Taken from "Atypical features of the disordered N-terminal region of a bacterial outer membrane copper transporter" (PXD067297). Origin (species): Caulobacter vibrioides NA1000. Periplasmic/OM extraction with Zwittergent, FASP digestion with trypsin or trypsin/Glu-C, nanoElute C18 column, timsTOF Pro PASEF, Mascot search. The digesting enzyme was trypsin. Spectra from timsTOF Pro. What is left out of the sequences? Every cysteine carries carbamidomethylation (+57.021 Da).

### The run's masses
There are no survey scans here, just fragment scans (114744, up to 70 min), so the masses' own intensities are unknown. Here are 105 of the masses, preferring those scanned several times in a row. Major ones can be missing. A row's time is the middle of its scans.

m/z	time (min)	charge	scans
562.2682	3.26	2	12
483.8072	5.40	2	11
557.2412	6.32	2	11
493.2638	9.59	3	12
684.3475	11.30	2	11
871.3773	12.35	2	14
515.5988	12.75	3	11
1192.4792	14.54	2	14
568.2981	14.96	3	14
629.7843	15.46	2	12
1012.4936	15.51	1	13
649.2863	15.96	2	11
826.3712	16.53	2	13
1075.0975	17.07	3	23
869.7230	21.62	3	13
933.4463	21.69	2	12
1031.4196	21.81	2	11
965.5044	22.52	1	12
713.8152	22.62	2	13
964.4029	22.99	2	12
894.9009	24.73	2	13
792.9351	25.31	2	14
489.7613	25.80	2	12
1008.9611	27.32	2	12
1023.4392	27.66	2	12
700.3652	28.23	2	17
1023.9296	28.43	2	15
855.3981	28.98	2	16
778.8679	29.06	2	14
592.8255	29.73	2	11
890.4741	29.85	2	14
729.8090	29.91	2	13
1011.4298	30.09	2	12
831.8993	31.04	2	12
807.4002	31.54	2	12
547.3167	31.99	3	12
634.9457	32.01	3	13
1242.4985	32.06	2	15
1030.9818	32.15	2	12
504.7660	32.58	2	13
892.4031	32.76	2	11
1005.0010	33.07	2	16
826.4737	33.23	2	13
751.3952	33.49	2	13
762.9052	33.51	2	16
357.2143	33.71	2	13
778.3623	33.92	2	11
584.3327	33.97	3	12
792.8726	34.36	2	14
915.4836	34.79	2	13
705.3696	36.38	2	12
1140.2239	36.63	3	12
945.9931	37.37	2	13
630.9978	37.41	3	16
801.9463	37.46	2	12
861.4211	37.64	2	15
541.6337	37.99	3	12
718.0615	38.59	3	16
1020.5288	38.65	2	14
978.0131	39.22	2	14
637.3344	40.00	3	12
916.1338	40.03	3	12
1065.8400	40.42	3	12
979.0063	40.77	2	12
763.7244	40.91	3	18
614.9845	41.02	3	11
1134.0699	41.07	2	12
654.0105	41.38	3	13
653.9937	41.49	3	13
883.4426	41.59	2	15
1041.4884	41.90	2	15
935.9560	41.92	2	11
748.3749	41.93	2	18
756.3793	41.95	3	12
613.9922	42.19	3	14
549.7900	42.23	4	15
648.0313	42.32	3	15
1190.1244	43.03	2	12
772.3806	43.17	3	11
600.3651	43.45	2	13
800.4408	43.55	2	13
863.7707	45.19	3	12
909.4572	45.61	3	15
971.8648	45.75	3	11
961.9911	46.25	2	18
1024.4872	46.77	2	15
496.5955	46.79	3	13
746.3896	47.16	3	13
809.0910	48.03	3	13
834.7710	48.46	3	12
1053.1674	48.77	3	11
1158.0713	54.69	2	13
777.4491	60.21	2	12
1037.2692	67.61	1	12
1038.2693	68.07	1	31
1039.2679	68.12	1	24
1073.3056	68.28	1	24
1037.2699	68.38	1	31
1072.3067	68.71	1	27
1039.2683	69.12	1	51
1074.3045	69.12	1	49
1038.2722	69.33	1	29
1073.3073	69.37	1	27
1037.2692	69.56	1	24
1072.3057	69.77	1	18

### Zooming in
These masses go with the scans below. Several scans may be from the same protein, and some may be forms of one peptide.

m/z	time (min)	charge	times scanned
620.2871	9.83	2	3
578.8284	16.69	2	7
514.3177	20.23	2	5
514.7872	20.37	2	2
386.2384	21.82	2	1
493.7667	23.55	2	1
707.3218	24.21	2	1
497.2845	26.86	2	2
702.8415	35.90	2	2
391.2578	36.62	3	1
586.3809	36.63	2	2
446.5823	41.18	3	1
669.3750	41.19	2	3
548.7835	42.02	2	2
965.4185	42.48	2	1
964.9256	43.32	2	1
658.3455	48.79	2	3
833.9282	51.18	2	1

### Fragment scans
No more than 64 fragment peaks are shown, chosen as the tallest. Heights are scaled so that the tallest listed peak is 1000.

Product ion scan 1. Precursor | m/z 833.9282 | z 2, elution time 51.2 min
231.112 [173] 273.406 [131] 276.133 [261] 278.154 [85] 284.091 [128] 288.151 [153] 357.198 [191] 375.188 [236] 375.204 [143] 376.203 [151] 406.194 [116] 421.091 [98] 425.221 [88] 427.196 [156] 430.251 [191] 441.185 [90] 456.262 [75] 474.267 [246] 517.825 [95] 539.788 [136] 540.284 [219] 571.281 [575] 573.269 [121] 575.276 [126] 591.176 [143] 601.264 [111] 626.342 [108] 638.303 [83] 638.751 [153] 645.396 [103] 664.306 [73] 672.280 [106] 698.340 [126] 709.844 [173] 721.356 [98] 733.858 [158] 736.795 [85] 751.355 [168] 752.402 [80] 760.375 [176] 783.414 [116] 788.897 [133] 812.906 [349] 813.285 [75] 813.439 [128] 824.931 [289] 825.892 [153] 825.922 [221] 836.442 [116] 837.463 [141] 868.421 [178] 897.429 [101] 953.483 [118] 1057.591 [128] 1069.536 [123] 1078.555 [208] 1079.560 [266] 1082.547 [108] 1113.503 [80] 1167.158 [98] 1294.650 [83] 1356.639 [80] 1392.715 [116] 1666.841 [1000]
Peaks accounted for:
  276.133 b_2
  278.154 y_2
  357.198 b_3-H2O
  375.204 b_3
  425.221 y_3
  456.262 b_4-H2O
  474.267 b_4
  539.788 y_10++
  571.281 b_5-H2O
  824.931 parent-H2O++
  868.421 y_8
  897.429 b_8-NH3
  953.483 b_9-H2O
  1078.555 y_10
  1079.560 y_10 isotope
  1666.841 parent
Candidate: QFVVDPIDGTVAFMK (prob. 0.99)
Protein: 3'-phosphoadenosine-5'-phosphosulfate (PAPS) 3'-phosphatase family protein (CCNA_00310, A0A0H3C399)

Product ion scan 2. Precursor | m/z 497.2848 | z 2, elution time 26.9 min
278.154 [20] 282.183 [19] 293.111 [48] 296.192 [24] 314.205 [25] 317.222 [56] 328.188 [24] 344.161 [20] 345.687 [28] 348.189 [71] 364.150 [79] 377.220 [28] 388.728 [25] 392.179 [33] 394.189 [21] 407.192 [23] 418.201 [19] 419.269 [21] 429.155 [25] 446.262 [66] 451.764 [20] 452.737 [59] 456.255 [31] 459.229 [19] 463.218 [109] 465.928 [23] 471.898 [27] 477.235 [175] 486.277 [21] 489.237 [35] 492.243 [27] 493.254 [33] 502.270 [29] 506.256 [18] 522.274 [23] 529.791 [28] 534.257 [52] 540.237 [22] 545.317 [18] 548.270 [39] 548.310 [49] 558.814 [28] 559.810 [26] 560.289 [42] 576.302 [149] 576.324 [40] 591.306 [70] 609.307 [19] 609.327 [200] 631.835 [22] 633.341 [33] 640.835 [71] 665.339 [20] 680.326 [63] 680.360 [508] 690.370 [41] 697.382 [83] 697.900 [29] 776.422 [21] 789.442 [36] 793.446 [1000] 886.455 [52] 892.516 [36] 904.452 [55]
Peaks accounted for:
  314.205 b_3
  317.222 y_3
  364.150 internal AYE
  446.262 y_4
  463.218 internal AYEV
  477.235 internal LAYE
  548.310 b_5
  609.327 y_5
  680.360 y_6
  776.422 b_7
  793.446 y_7
  892.516 y_8
Candidate: TVLAYEVAK (prob. 0.99)
Protein: ATP-dependent protease subunit (CCNA_01522, A0A0H3C7K1)

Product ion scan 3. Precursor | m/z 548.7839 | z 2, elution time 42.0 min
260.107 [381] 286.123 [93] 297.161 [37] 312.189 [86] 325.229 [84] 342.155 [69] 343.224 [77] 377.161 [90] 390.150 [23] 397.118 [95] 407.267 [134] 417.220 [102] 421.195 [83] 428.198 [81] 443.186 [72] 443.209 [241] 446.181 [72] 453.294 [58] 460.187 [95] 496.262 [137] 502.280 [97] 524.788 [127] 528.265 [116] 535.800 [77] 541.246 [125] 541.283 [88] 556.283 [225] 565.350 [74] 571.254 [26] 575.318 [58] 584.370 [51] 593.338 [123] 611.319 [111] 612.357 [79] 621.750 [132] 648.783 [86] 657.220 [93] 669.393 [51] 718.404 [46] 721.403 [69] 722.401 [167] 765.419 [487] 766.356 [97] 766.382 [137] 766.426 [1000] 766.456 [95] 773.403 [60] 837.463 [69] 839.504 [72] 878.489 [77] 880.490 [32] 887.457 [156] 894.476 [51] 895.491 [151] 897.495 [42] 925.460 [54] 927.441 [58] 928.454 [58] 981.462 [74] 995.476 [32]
Peaks accounted for:
  260.107 b_3
  342.155 y_2
  428.198 b_5
  443.209 y_3
  541.283 b_6
  556.283 y_4
  766.426 y_6
  837.463 y_7
  894.476 y_8
Candidate: AMGAPLITWH (prob. 0.99)
Protein: ATP-dependent protease subunit (CCNA_01522, A0A0H3C7K1)

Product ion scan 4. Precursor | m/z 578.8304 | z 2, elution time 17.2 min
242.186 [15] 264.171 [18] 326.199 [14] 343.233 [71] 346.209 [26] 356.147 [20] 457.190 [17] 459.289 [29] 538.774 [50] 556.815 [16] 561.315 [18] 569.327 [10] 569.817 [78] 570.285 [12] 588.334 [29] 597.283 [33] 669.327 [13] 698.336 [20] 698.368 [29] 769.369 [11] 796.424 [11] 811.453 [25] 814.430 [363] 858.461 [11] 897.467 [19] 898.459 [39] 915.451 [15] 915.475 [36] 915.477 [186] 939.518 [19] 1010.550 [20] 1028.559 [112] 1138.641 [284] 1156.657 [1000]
Peaks accounted for:
  242.186 b_2
  343.233 b_3
  346.209 y_3
  356.147 internal PEE
  457.190 internal TPEE
  459.289 y_4
  569.327 b_5
  588.334 y_5
  597.283 internal PEEIQ
  698.368 b_6
  796.424 y_7-H2O
  811.453 b_7
  814.430 y_7
  897.467 y_8-H2O
  898.459 y_8-NH3
  915.477 y_8
  939.518 b_8
  1010.550 b_9
  1028.559 y_9
  1156.657 parent
Candidate: KLTPEEIQAK (prob. 0.99)
Protein: Uncharacterized protein (CCNA_00687, A0A0H3C5C6)

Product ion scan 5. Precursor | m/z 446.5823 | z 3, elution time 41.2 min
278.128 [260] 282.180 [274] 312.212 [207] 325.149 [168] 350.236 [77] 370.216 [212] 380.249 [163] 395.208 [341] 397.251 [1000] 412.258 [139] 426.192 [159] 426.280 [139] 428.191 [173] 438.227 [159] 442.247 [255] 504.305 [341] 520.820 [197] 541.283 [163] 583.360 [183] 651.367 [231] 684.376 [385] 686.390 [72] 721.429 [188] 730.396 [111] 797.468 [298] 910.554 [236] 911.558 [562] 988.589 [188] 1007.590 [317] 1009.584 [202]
Relative to scan 3, this peptide measures about 241.17 Da heavier. Recurring here: scan 3's b_5 and b_6. Moved by the same mass: that scan's y_3 to 684.376 (y_5 here), y_4 to 797.468 (y_6 here), y_6 to 1007.590 (y_8 here).
Peaks accounted for:
  282.180 internal APL
  397.251 y_3
  428.191 b_5
  504.305 y_8++
  541.283 b_6
  684.376 y_5
  797.468 y_6
  910.554 y_7
  1007.590 y_8
Candidate: AMGAPLITWHIK (prob. 0.90)
Protein: ATP-dependent protease subunit (CCNA_01522, A0A0H3C7K1)

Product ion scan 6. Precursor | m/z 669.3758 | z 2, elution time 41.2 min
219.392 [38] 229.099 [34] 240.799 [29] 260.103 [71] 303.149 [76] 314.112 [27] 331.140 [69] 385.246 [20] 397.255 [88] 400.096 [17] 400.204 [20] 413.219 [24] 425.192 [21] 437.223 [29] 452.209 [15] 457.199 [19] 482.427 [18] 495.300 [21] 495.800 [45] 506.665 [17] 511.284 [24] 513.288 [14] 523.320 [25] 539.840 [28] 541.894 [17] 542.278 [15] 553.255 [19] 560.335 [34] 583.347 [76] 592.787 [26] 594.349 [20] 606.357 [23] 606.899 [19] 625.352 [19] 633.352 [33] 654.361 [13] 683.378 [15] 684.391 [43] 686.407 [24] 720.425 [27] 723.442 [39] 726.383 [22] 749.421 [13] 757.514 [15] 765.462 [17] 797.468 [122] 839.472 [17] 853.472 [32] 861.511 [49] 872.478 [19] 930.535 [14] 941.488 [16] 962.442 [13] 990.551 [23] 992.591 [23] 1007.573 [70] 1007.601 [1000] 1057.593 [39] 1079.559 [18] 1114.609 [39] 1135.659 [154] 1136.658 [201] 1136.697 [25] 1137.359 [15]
The same neutral mass as scan 5, in a different charge state and at about the same time. Shared peaks include that scan's y_3, y_5, y_6 and y_8.
Peaks accounted for:
  260.103 b_3
  303.149 a_4
  331.140 b_4
  397.255 y_3
  425.192 internal TWH
  495.300 y_8-H2O++
  654.361 b_7
  684.391 y_5
  797.468 y_6
  941.488 b_9
  1007.601 y_8
  1135.659 y_10
  1136.658 y_10 isotope
Candidate: AMGAPLITWHIK (prob. 0.99)
Protein: ATP-dependent protease subunit (CCNA_01522, A0A0H3C7K1)

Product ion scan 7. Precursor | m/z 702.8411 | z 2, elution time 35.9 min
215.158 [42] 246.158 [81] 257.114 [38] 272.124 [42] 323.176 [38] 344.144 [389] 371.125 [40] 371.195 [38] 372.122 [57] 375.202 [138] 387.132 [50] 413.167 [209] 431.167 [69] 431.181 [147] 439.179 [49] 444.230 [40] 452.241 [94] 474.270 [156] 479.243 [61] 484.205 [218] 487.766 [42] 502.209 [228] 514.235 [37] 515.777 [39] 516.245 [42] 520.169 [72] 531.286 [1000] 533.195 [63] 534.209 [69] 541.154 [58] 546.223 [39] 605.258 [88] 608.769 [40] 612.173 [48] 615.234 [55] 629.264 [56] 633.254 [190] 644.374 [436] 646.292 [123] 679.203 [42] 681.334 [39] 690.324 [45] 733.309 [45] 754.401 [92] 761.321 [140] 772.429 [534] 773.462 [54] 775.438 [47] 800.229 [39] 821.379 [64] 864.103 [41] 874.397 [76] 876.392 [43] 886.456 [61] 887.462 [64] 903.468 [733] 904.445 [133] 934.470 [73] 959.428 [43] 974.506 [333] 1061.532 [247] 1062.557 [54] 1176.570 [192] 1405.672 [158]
Peaks accounted for:
  246.158 y_2
  344.144 b_3
  375.202 y_3
  413.167 b_4-H2O
  431.181 b_4
  444.230 internal AMQL
  452.241 y_8++
  474.270 y_4
  479.243 y_9-NH3++
  484.205 b_5-H2O
  487.766 y_9++
  502.209 b_5
  531.286 y_5
  605.258 a_6
  615.234 b_6-H2O
  633.254 b_6
  644.374 y_6
  761.321 b_7
  772.429 y_7
  874.397 b_8
  886.456 y_8-NH3
  887.462 y_8-NH3 isotope
  903.468 y_8
  974.506 y_9
  1061.532 y_10
  1176.570 y_11
Candidate: DIDSAMQLGVEAR (prob. 0.99)
Protein: Uncharacterized protein (CCNA_00687, A0A0H3C5C6)

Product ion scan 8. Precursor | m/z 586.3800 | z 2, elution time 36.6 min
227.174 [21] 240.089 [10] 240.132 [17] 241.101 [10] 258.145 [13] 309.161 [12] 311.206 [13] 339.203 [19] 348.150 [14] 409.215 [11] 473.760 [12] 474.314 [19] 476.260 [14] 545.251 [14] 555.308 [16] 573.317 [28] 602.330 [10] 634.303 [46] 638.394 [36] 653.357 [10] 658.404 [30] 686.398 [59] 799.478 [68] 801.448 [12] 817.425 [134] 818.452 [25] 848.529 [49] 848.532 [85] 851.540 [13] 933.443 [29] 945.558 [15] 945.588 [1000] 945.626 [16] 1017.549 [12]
Peaks accounted for:
  227.174 b_2
  476.260 internal PLHGA
  638.394 y_6
  799.478 b_8
  848.532 y_8
  945.588 y_9
Candidate: LIPPLHGALLK (prob. 0.85)
Protein: ATP-dependent protease subunit (CCNA_01522, A0A0H3C7K1)

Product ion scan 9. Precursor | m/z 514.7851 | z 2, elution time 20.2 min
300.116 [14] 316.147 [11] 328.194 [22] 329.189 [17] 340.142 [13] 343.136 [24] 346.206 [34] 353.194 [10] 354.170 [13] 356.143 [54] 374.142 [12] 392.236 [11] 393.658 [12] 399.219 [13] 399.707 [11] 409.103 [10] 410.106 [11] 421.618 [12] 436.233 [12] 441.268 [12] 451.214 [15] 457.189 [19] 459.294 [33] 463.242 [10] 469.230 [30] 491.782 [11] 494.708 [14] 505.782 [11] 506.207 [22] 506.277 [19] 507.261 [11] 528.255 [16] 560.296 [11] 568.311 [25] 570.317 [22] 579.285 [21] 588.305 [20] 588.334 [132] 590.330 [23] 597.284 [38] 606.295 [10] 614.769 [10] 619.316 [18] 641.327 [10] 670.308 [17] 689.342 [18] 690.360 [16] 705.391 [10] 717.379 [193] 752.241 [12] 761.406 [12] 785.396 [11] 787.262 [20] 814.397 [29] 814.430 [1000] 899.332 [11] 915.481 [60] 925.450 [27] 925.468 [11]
Compared with scan 4, the neutral mass is about 128.09 Da lighter. Recurring here: scan 4's y_3, y_4, y_5, y_7 and y_8.
Peaks accounted for:
  346.206 y_3
  356.143 internal PEE
  459.294 y_4
  469.230 internal PEEI
  505.782 parent-H2O++
  506.277 parent-NH3++
  570.317 y_5-H2O
  588.334 y_5
  597.284 internal PEEIQ
  717.379 y_6
  814.430 y_7
  915.481 y_8
Candidate: LTPEEIQAK (prob. 0.99)
Protein: Uncharacterized protein (CCNA_00687, A0A0H3C5C6)

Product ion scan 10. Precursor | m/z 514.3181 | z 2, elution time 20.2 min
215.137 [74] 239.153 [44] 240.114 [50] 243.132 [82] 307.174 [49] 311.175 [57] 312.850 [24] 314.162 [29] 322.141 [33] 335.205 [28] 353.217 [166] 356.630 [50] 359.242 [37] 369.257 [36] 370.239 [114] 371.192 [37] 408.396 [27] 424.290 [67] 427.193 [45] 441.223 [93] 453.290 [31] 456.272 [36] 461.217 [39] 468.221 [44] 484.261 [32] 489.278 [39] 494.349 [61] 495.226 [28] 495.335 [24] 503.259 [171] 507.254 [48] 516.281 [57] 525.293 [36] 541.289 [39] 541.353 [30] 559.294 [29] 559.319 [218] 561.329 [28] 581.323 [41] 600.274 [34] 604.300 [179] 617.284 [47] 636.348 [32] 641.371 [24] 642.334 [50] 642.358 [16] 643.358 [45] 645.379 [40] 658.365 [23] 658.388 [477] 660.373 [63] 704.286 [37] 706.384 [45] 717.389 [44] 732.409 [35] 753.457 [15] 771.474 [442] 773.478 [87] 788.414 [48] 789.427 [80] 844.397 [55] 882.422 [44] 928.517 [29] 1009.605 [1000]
Peaks accounted for:
  239.153 b_2-H2O
  335.205 b_6++
  353.217 b_3-NH3
  359.242 y_3
  370.239 b_3
  371.192 internal VAEA
  559.319 y_5
  641.371 y_6-NH3
  658.388 y_6
  753.457 y_7-H2O
  771.474 y_7
Candidate: QKLVAEALR (prob. 0.95)
Protein: ATP-dependent protease subunit (CCNA_01522, A0A0H3C7K1)

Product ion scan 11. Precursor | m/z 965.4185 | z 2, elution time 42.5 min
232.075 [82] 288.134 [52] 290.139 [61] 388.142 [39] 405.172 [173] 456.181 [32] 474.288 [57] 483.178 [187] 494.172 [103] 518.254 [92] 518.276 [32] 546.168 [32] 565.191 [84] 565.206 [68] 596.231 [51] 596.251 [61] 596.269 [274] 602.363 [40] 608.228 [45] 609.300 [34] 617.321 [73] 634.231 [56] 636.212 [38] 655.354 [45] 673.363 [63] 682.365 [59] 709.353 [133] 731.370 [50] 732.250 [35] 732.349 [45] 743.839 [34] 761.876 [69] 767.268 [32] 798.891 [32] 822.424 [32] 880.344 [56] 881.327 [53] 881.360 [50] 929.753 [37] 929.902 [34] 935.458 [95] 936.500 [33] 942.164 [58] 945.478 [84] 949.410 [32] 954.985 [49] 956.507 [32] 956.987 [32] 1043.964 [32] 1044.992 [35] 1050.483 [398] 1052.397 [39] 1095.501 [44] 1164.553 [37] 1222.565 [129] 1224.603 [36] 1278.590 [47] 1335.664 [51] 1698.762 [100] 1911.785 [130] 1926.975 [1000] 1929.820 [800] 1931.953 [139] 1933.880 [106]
Peaks accounted for:
  232.075 b_2
  388.142 y_3-NH3
  405.172 y_3
  494.172 b_4
  518.254 y_4
  565.206 b_5
  617.321 y_5
  634.231 b_6-H2O
  731.370 y_6
  767.268 b_7
  880.344 b_8
  929.902 y_16++
  935.458 y_8
  1050.483 y_9
  1052.397 b_10
  1278.590 y_11
  1698.762 y_15
  1929.820 parent
Candidate: ACFDASDIN[Deamidated]GFNVIDDR (prob. 0.99)
Protein: Uncharacterized protein (CCNA_00687, A0A0H3C5C6)

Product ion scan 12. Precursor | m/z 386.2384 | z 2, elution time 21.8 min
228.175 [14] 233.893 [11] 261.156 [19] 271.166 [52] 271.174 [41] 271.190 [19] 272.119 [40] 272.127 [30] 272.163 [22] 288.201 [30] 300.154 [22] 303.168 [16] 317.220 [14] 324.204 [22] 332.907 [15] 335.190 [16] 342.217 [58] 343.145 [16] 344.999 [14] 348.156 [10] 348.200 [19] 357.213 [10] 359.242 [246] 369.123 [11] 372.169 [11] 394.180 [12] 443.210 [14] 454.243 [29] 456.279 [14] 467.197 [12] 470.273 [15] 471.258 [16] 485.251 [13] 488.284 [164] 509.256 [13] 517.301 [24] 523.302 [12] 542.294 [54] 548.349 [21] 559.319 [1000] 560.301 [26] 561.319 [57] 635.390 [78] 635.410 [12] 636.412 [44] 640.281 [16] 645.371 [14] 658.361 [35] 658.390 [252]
Against scan 10, the neutral mass is about 256.16 Da lighter. Shared peaks include that scan's y_3, y_5 and y_6.
Peaks accounted for:
  271.174 y_2-NH3
  272.127 internal AEA
  288.201 y_2
  300.154 internal VAE
  342.217 y_3-NH3
  359.242 y_3
  470.273 y_4-H2O
  471.258 y_4-NH3
  488.284 y_4
  542.294 y_5-NH3
  559.319 y_5
  658.390 y_6
Candidate: LVAEALR (prob. 0.99)
Protein: ATP-dependent protease subunit (CCNA_01522, A0A0H3C7K1)

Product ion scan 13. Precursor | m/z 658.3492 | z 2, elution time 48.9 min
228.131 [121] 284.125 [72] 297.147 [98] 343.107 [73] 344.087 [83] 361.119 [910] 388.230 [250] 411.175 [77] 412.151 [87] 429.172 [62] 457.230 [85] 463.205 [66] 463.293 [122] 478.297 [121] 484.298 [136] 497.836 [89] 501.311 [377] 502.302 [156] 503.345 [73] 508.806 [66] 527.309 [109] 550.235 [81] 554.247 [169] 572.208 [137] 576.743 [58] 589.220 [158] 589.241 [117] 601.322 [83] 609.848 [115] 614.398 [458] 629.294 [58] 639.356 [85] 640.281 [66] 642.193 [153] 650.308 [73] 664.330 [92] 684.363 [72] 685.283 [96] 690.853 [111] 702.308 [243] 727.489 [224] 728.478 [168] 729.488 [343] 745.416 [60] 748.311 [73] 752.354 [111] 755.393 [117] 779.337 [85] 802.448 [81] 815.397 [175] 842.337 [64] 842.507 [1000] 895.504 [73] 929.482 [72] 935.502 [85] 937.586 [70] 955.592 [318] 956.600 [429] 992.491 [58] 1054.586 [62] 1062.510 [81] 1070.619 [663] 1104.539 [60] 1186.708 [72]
Peaks accounted for:
  343.107 b_3-H2O
  344.087 b_3-NH3
  361.119 b_3
  388.230 y_4
  457.230 internal DLDL
  478.297 y_9++
  501.311 y_5
  527.309 y_10-NH3++
  572.208 b_5-NH3
  589.220 b_5
  614.398 y_6
  685.283 b_6-NH3
  702.308 b_6
  727.489 y_7
  815.397 b_7
  842.507 y_8
  937.586 y_9-H2O
  955.592 y_9
  1070.619 y_10
Candidate: MNDLDLIIAAAR (prob. 0.90)
Protein: 3'-phosphoadenosine-5'-phosphosulfate (PAPS) 3'-phosphatase family protein (CCNA_00310, A0A0H3C399)

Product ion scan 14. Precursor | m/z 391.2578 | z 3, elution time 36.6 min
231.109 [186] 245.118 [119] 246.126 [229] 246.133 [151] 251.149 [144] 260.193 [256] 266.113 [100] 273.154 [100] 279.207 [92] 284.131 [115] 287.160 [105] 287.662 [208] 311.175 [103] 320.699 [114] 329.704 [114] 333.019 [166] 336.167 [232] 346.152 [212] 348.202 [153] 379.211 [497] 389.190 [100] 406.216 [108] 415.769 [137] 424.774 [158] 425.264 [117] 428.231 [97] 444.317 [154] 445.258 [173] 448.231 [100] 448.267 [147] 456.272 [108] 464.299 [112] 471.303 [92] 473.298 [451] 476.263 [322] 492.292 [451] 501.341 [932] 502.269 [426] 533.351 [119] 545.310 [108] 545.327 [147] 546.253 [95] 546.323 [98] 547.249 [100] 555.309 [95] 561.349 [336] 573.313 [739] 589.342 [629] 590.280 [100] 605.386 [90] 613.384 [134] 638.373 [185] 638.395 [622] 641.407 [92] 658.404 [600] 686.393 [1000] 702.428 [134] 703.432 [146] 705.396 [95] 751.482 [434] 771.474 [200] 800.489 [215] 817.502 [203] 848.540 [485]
Peaks accounted for:
  260.193 y_2
  348.202 internal PLH
  379.211 internal LHGA
  424.774 y_8++
  444.317 y_4
  445.258 internal PPLH
  473.298 y_9++
  476.263 internal PLHGA
  501.341 y_5
  573.313 internal PPLHGA
  589.342 internal PLHGAL
  638.395 y_6
  751.482 y_7
  848.540 y_8
Candidate: LIPPLHGALLK (prob. 0.99)
Protein: ATP-dependent protease subunit (CCNA_01522, A0A0H3C7K1)

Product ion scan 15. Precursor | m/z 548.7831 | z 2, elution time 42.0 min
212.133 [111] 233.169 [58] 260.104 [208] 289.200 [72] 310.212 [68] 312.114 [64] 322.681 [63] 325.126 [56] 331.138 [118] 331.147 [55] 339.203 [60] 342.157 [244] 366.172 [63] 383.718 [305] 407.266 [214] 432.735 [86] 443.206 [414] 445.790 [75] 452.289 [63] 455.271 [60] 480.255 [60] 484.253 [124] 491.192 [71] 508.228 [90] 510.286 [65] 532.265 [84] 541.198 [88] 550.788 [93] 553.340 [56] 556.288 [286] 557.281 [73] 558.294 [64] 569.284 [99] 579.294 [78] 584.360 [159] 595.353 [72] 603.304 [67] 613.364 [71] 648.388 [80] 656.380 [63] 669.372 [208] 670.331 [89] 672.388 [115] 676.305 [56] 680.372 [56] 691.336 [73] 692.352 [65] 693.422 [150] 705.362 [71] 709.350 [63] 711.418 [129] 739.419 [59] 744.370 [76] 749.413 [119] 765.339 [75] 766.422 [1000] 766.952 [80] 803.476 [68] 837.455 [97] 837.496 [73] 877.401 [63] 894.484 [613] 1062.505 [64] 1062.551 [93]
The same precursor as scan 3 and at about the same time. The peaks in common include scan 3's b_3, y_2, y_3, y_4, y_6, y_7 and y_8.
Peaks accounted for:
  260.104 b_3
  331.147 b_4
  339.203 internal GAPL
  342.157 y_2
  383.718 y_6++
  443.206 y_3
  556.288 y_4
  669.372 y_5
  766.422 y_6
  837.455 y_7
  894.484 y_8
Candidate: AMGAPLITWH (prob. 0.99)
Protein: ATP-dependent protease subunit (CCNA_01522, A0A0H3C7K1)

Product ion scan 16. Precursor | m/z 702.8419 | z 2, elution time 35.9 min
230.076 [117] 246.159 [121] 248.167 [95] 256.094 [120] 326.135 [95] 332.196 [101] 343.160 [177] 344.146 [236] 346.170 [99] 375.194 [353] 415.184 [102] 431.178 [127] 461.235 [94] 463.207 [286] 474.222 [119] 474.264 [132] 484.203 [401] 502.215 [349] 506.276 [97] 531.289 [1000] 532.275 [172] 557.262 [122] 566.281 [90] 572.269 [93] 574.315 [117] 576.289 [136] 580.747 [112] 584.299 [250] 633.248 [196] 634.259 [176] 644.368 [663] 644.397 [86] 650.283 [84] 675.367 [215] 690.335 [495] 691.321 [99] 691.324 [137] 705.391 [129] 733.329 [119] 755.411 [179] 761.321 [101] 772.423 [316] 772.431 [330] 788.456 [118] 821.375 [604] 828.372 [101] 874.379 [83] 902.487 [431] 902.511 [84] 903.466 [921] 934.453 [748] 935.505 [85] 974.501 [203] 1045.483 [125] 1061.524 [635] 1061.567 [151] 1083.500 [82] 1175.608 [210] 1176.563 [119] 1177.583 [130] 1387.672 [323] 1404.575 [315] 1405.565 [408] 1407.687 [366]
Same precursor as scan 7 and at about the same time. Recurring here: scan 7's y_4, y_5, y_6, y_7, y_8, y_9, y_10 and y_11.
Peaks accounted for:
  246.159 y_2
  326.135 b_3-H2O
  344.146 b_3
  375.194 y_3
  431.178 b_4
  474.264 y_4
  484.203 b_5-H2O
  502.215 b_5
  531.289 y_5
  633.248 b_6
  644.368 y_6
  755.411 y_7-NH3
  761.321 b_7
  772.431 y_7
  903.466 y_8
  974.501 y_9
  1061.524 y_10
  1176.563 y_11
Candidate: DIDSAMQLGVEAR (prob. 0.99)
Protein: Uncharacterized protein (CCNA_00687, A0A0H3C5C6)

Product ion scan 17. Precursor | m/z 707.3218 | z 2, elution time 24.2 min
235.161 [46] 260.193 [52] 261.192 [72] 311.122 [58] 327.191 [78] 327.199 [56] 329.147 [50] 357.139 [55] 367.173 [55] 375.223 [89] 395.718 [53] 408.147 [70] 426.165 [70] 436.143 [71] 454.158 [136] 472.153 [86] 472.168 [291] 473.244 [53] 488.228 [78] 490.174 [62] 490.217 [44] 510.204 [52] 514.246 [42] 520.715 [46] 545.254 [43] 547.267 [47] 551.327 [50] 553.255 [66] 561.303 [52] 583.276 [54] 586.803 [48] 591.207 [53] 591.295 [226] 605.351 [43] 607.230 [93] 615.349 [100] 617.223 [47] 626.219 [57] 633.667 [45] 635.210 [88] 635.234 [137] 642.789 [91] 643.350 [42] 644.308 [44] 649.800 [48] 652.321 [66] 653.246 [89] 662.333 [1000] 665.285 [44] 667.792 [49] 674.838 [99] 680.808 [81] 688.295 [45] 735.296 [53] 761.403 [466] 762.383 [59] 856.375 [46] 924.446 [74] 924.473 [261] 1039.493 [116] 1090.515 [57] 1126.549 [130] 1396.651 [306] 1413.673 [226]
Peaks accounted for:
  260.193 y_2
  357.139 b_4-H2O
  375.223 y_3
  472.168 b_5-H2O
  490.174 b_5
  591.295 y_5
  635.234 b_6-H2O
  642.789 y_12++
  653.246 b_6
  662.333 y_6
  761.403 y_7
  924.473 y_8
  1039.493 y_9
Candidate: EGTSDYVATDDLK (prob. 0.99)
Protein: ATP-dependent protease subunit (CCNA_01522, A0A0H3C7K1)

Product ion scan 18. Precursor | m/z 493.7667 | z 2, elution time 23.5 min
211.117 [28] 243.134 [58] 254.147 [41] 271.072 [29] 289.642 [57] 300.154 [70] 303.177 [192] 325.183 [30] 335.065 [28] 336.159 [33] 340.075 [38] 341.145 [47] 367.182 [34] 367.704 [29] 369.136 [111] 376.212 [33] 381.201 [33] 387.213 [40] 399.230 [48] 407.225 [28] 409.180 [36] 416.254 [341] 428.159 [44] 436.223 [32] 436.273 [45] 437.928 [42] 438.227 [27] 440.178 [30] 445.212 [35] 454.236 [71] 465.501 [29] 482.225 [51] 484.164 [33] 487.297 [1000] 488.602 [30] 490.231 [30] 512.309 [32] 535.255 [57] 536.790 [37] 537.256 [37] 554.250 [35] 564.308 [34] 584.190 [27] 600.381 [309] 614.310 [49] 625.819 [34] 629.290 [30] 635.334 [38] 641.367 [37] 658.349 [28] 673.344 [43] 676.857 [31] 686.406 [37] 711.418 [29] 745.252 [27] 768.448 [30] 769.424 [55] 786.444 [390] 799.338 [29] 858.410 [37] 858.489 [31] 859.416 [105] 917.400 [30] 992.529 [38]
Peaks accounted for:
  243.134 internal EL
  300.154 internal GEL
  303.177 y_3
  369.136 b_4-H2O
  399.230 y_4-NH3
  482.225 b_5-H2O
  487.297 y_5
  600.381 y_6
  711.418 y_7-H2O
  769.424 y_8-NH3
  786.444 y_8
Candidate: EAGELALGAR (prob. 0.99)
Protein: 3'-phosphoadenosine-5'-phosphosulfate (PAPS) 3'-phosphatase family protein (CCNA_00310, A0A0H3C399)

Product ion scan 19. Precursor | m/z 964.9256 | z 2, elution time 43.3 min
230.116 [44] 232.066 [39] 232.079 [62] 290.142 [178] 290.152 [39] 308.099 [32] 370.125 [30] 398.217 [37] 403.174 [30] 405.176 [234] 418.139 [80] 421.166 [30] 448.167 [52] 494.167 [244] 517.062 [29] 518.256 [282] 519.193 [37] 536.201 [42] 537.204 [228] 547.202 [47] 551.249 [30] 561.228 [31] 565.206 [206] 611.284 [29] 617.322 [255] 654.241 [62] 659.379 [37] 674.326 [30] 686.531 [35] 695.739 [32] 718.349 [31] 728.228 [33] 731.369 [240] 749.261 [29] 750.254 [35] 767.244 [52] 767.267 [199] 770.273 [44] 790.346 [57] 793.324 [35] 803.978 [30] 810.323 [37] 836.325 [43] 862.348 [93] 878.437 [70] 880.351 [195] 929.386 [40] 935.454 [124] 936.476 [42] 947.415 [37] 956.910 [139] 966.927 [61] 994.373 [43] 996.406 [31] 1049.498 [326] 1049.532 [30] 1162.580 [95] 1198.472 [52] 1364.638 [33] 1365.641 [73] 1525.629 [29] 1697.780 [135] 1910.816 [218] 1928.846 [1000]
Compared with scan 11, this peptide measures about 0.99 Da lighter. Recurring here: that scan's b_5, b_7, b_8, y_3, y_4, y_5, y_6 and y_8. Shifted by that mass: scan 11's y_9 to 1049.498, y_15 to 1697.780.
Peaks accounted for:
  232.079 b_2
  290.142 y_2
  405.176 y_3
  494.167 b_4
  518.256 y_4
  547.202 b_5-H2O
  565.206 b_5
  617.322 y_5
  718.349 y_13++
  731.369 y_6
  749.261 b_7-H2O
  767.267 b_7
  862.348 b_8-H2O
  878.437 y_7
  880.351 b_8
  935.454 y_8
  1049.498 y_9
  1162.580 y_10
  1198.472 b_11
  1364.638 y_12
  1697.780 y_15
  1928.846 parent
Candidate: ACFDASDINGFNVIDDR (prob. 0.99)
Protein: Uncharacterized protein (CCNA_00687, A0A0H3C5C6)

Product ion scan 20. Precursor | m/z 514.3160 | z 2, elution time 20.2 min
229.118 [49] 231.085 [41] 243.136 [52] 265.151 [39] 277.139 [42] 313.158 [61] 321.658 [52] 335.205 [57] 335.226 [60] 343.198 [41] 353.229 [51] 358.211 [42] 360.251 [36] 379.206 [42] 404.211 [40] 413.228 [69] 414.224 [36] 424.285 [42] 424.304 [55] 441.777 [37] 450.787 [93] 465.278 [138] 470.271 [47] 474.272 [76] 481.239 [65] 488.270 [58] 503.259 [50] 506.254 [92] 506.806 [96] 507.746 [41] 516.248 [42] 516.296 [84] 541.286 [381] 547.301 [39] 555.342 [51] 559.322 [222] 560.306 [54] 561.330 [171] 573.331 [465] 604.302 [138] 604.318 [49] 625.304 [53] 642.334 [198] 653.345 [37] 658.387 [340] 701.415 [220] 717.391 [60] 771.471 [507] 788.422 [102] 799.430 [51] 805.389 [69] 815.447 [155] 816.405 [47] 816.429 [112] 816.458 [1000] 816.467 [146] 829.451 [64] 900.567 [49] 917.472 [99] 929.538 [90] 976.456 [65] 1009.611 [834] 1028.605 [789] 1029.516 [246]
The same precursor as scan 10 and at about the same time. Shared peaks include scan 10's b_6++, y_5, y_6 and y_7.
Peaks accounted for:
  335.205 b_6++
  441.777 y_8-NH3++
  470.271 y_4-H2O
  559.322 y_5
  658.387 y_6
  771.471 y_7
Candidate: QKLVAEALR (prob. 0.90)
Protein: ATP-dependent protease subunit (CCNA_01522, A0A0H3C7K1)

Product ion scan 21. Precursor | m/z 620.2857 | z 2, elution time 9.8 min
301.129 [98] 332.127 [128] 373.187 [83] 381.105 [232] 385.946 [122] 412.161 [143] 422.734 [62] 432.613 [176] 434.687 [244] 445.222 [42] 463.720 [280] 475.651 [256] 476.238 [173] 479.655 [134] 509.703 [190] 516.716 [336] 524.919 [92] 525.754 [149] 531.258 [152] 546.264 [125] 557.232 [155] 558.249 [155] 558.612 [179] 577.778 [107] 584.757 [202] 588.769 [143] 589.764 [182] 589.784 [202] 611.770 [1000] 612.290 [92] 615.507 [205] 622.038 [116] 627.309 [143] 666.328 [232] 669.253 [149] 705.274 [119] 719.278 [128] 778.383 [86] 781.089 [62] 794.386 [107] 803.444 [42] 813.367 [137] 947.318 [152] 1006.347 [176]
Peaks accounted for: nothing assigned
Candidate: unidentified

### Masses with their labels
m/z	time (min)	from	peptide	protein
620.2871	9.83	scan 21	not assigned	-
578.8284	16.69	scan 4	KLTPEEIQAK	Uncharacterized protein (A0A0H3C5C6)
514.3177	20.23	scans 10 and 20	QKLVAEALR	ATP-dependent protease subunit (A0A0H3C7K1)
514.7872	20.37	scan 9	LTPEEIQAK	Uncharacterized protein (A0A0H3C5C6)
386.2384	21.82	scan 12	LVAEALR	ATP-dependent protease subunit (A0A0H3C7K1)
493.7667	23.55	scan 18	EAGELALGAR	3'-phosphoadenosine-5'-phosphosulfate (PAPS) 3'-phosphatase family protein (A0A0H3C399)
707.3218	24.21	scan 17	EGTSDYVATDDLK	ATP-dependent protease subunit (A0A0H3C7K1)
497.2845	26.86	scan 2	TVLAYEVAK	ATP-dependent protease subunit (A0A0H3C7K1)
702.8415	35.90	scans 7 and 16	DIDSAMQLGVEAR	Uncharacterized protein (A0A0H3C5C6)
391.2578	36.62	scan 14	LIPPLHGALLK	ATP-dependent protease subunit (A0A0H3C7K1)
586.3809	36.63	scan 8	LIPPLHGALLK	ATP-dependent protease subunit (A0A0H3C7K1)
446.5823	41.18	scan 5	AMGAPLITWHIK	ATP-dependent protease subunit (A0A0H3C7K1)
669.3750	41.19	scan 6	AMGAPLITWHIK	ATP-dependent protease subunit (A0A0H3C7K1)
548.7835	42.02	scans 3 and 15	AMGAPLITWH	ATP-dependent protease subunit (A0A0H3C7K1)
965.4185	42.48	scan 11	ACFDASDIN[Deamidated]GFNVIDDR	Uncharacterized protein (A0A0H3C5C6)
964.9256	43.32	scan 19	ACFDASDINGFNVIDDR	Uncharacterized protein (A0A0H3C5C6)
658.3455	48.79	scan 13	MNDLDLIIAAAR	3'-phosphoadenosine-5'-phosphosulfate (PAPS) 3'-phosphatase family protein (A0A0H3C399)
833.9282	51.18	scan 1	QFVVDPIDGTVAFMK	3'-phosphoadenosine-5'-phosphosulfate (PAPS) 3'-phosphatase family protein (A0A0H3C399)

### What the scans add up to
- Scans 1, 13 and 18: 3 peptides of 3'-phosphoadenosine-5'-phosphosulfate (PAPS) 3'-phosphatase family protein (CCNA_00310, A0A0H3C399). These scans cover residues 1-22 and 78-92 of its 259 residues.
- Scans 2, 3, 5, 6, 8, 10, 12, 14, 15, 17 and 20: 7 peptides of ATP-dependent protease subunit (CCNA_01522, A0A0H3C7K1). These scans cover residues 6-18, 42-62, 200-208 and 253-263 of its 289 residues.
- Scans 4, 7, 9, 11, 16 and 19: 4 peptides of Uncharacterized protein (CCNA_00687, A0A0H3C5C6). These scans cover residues 29-45, 67-79 and 111-120 of its 123 residues.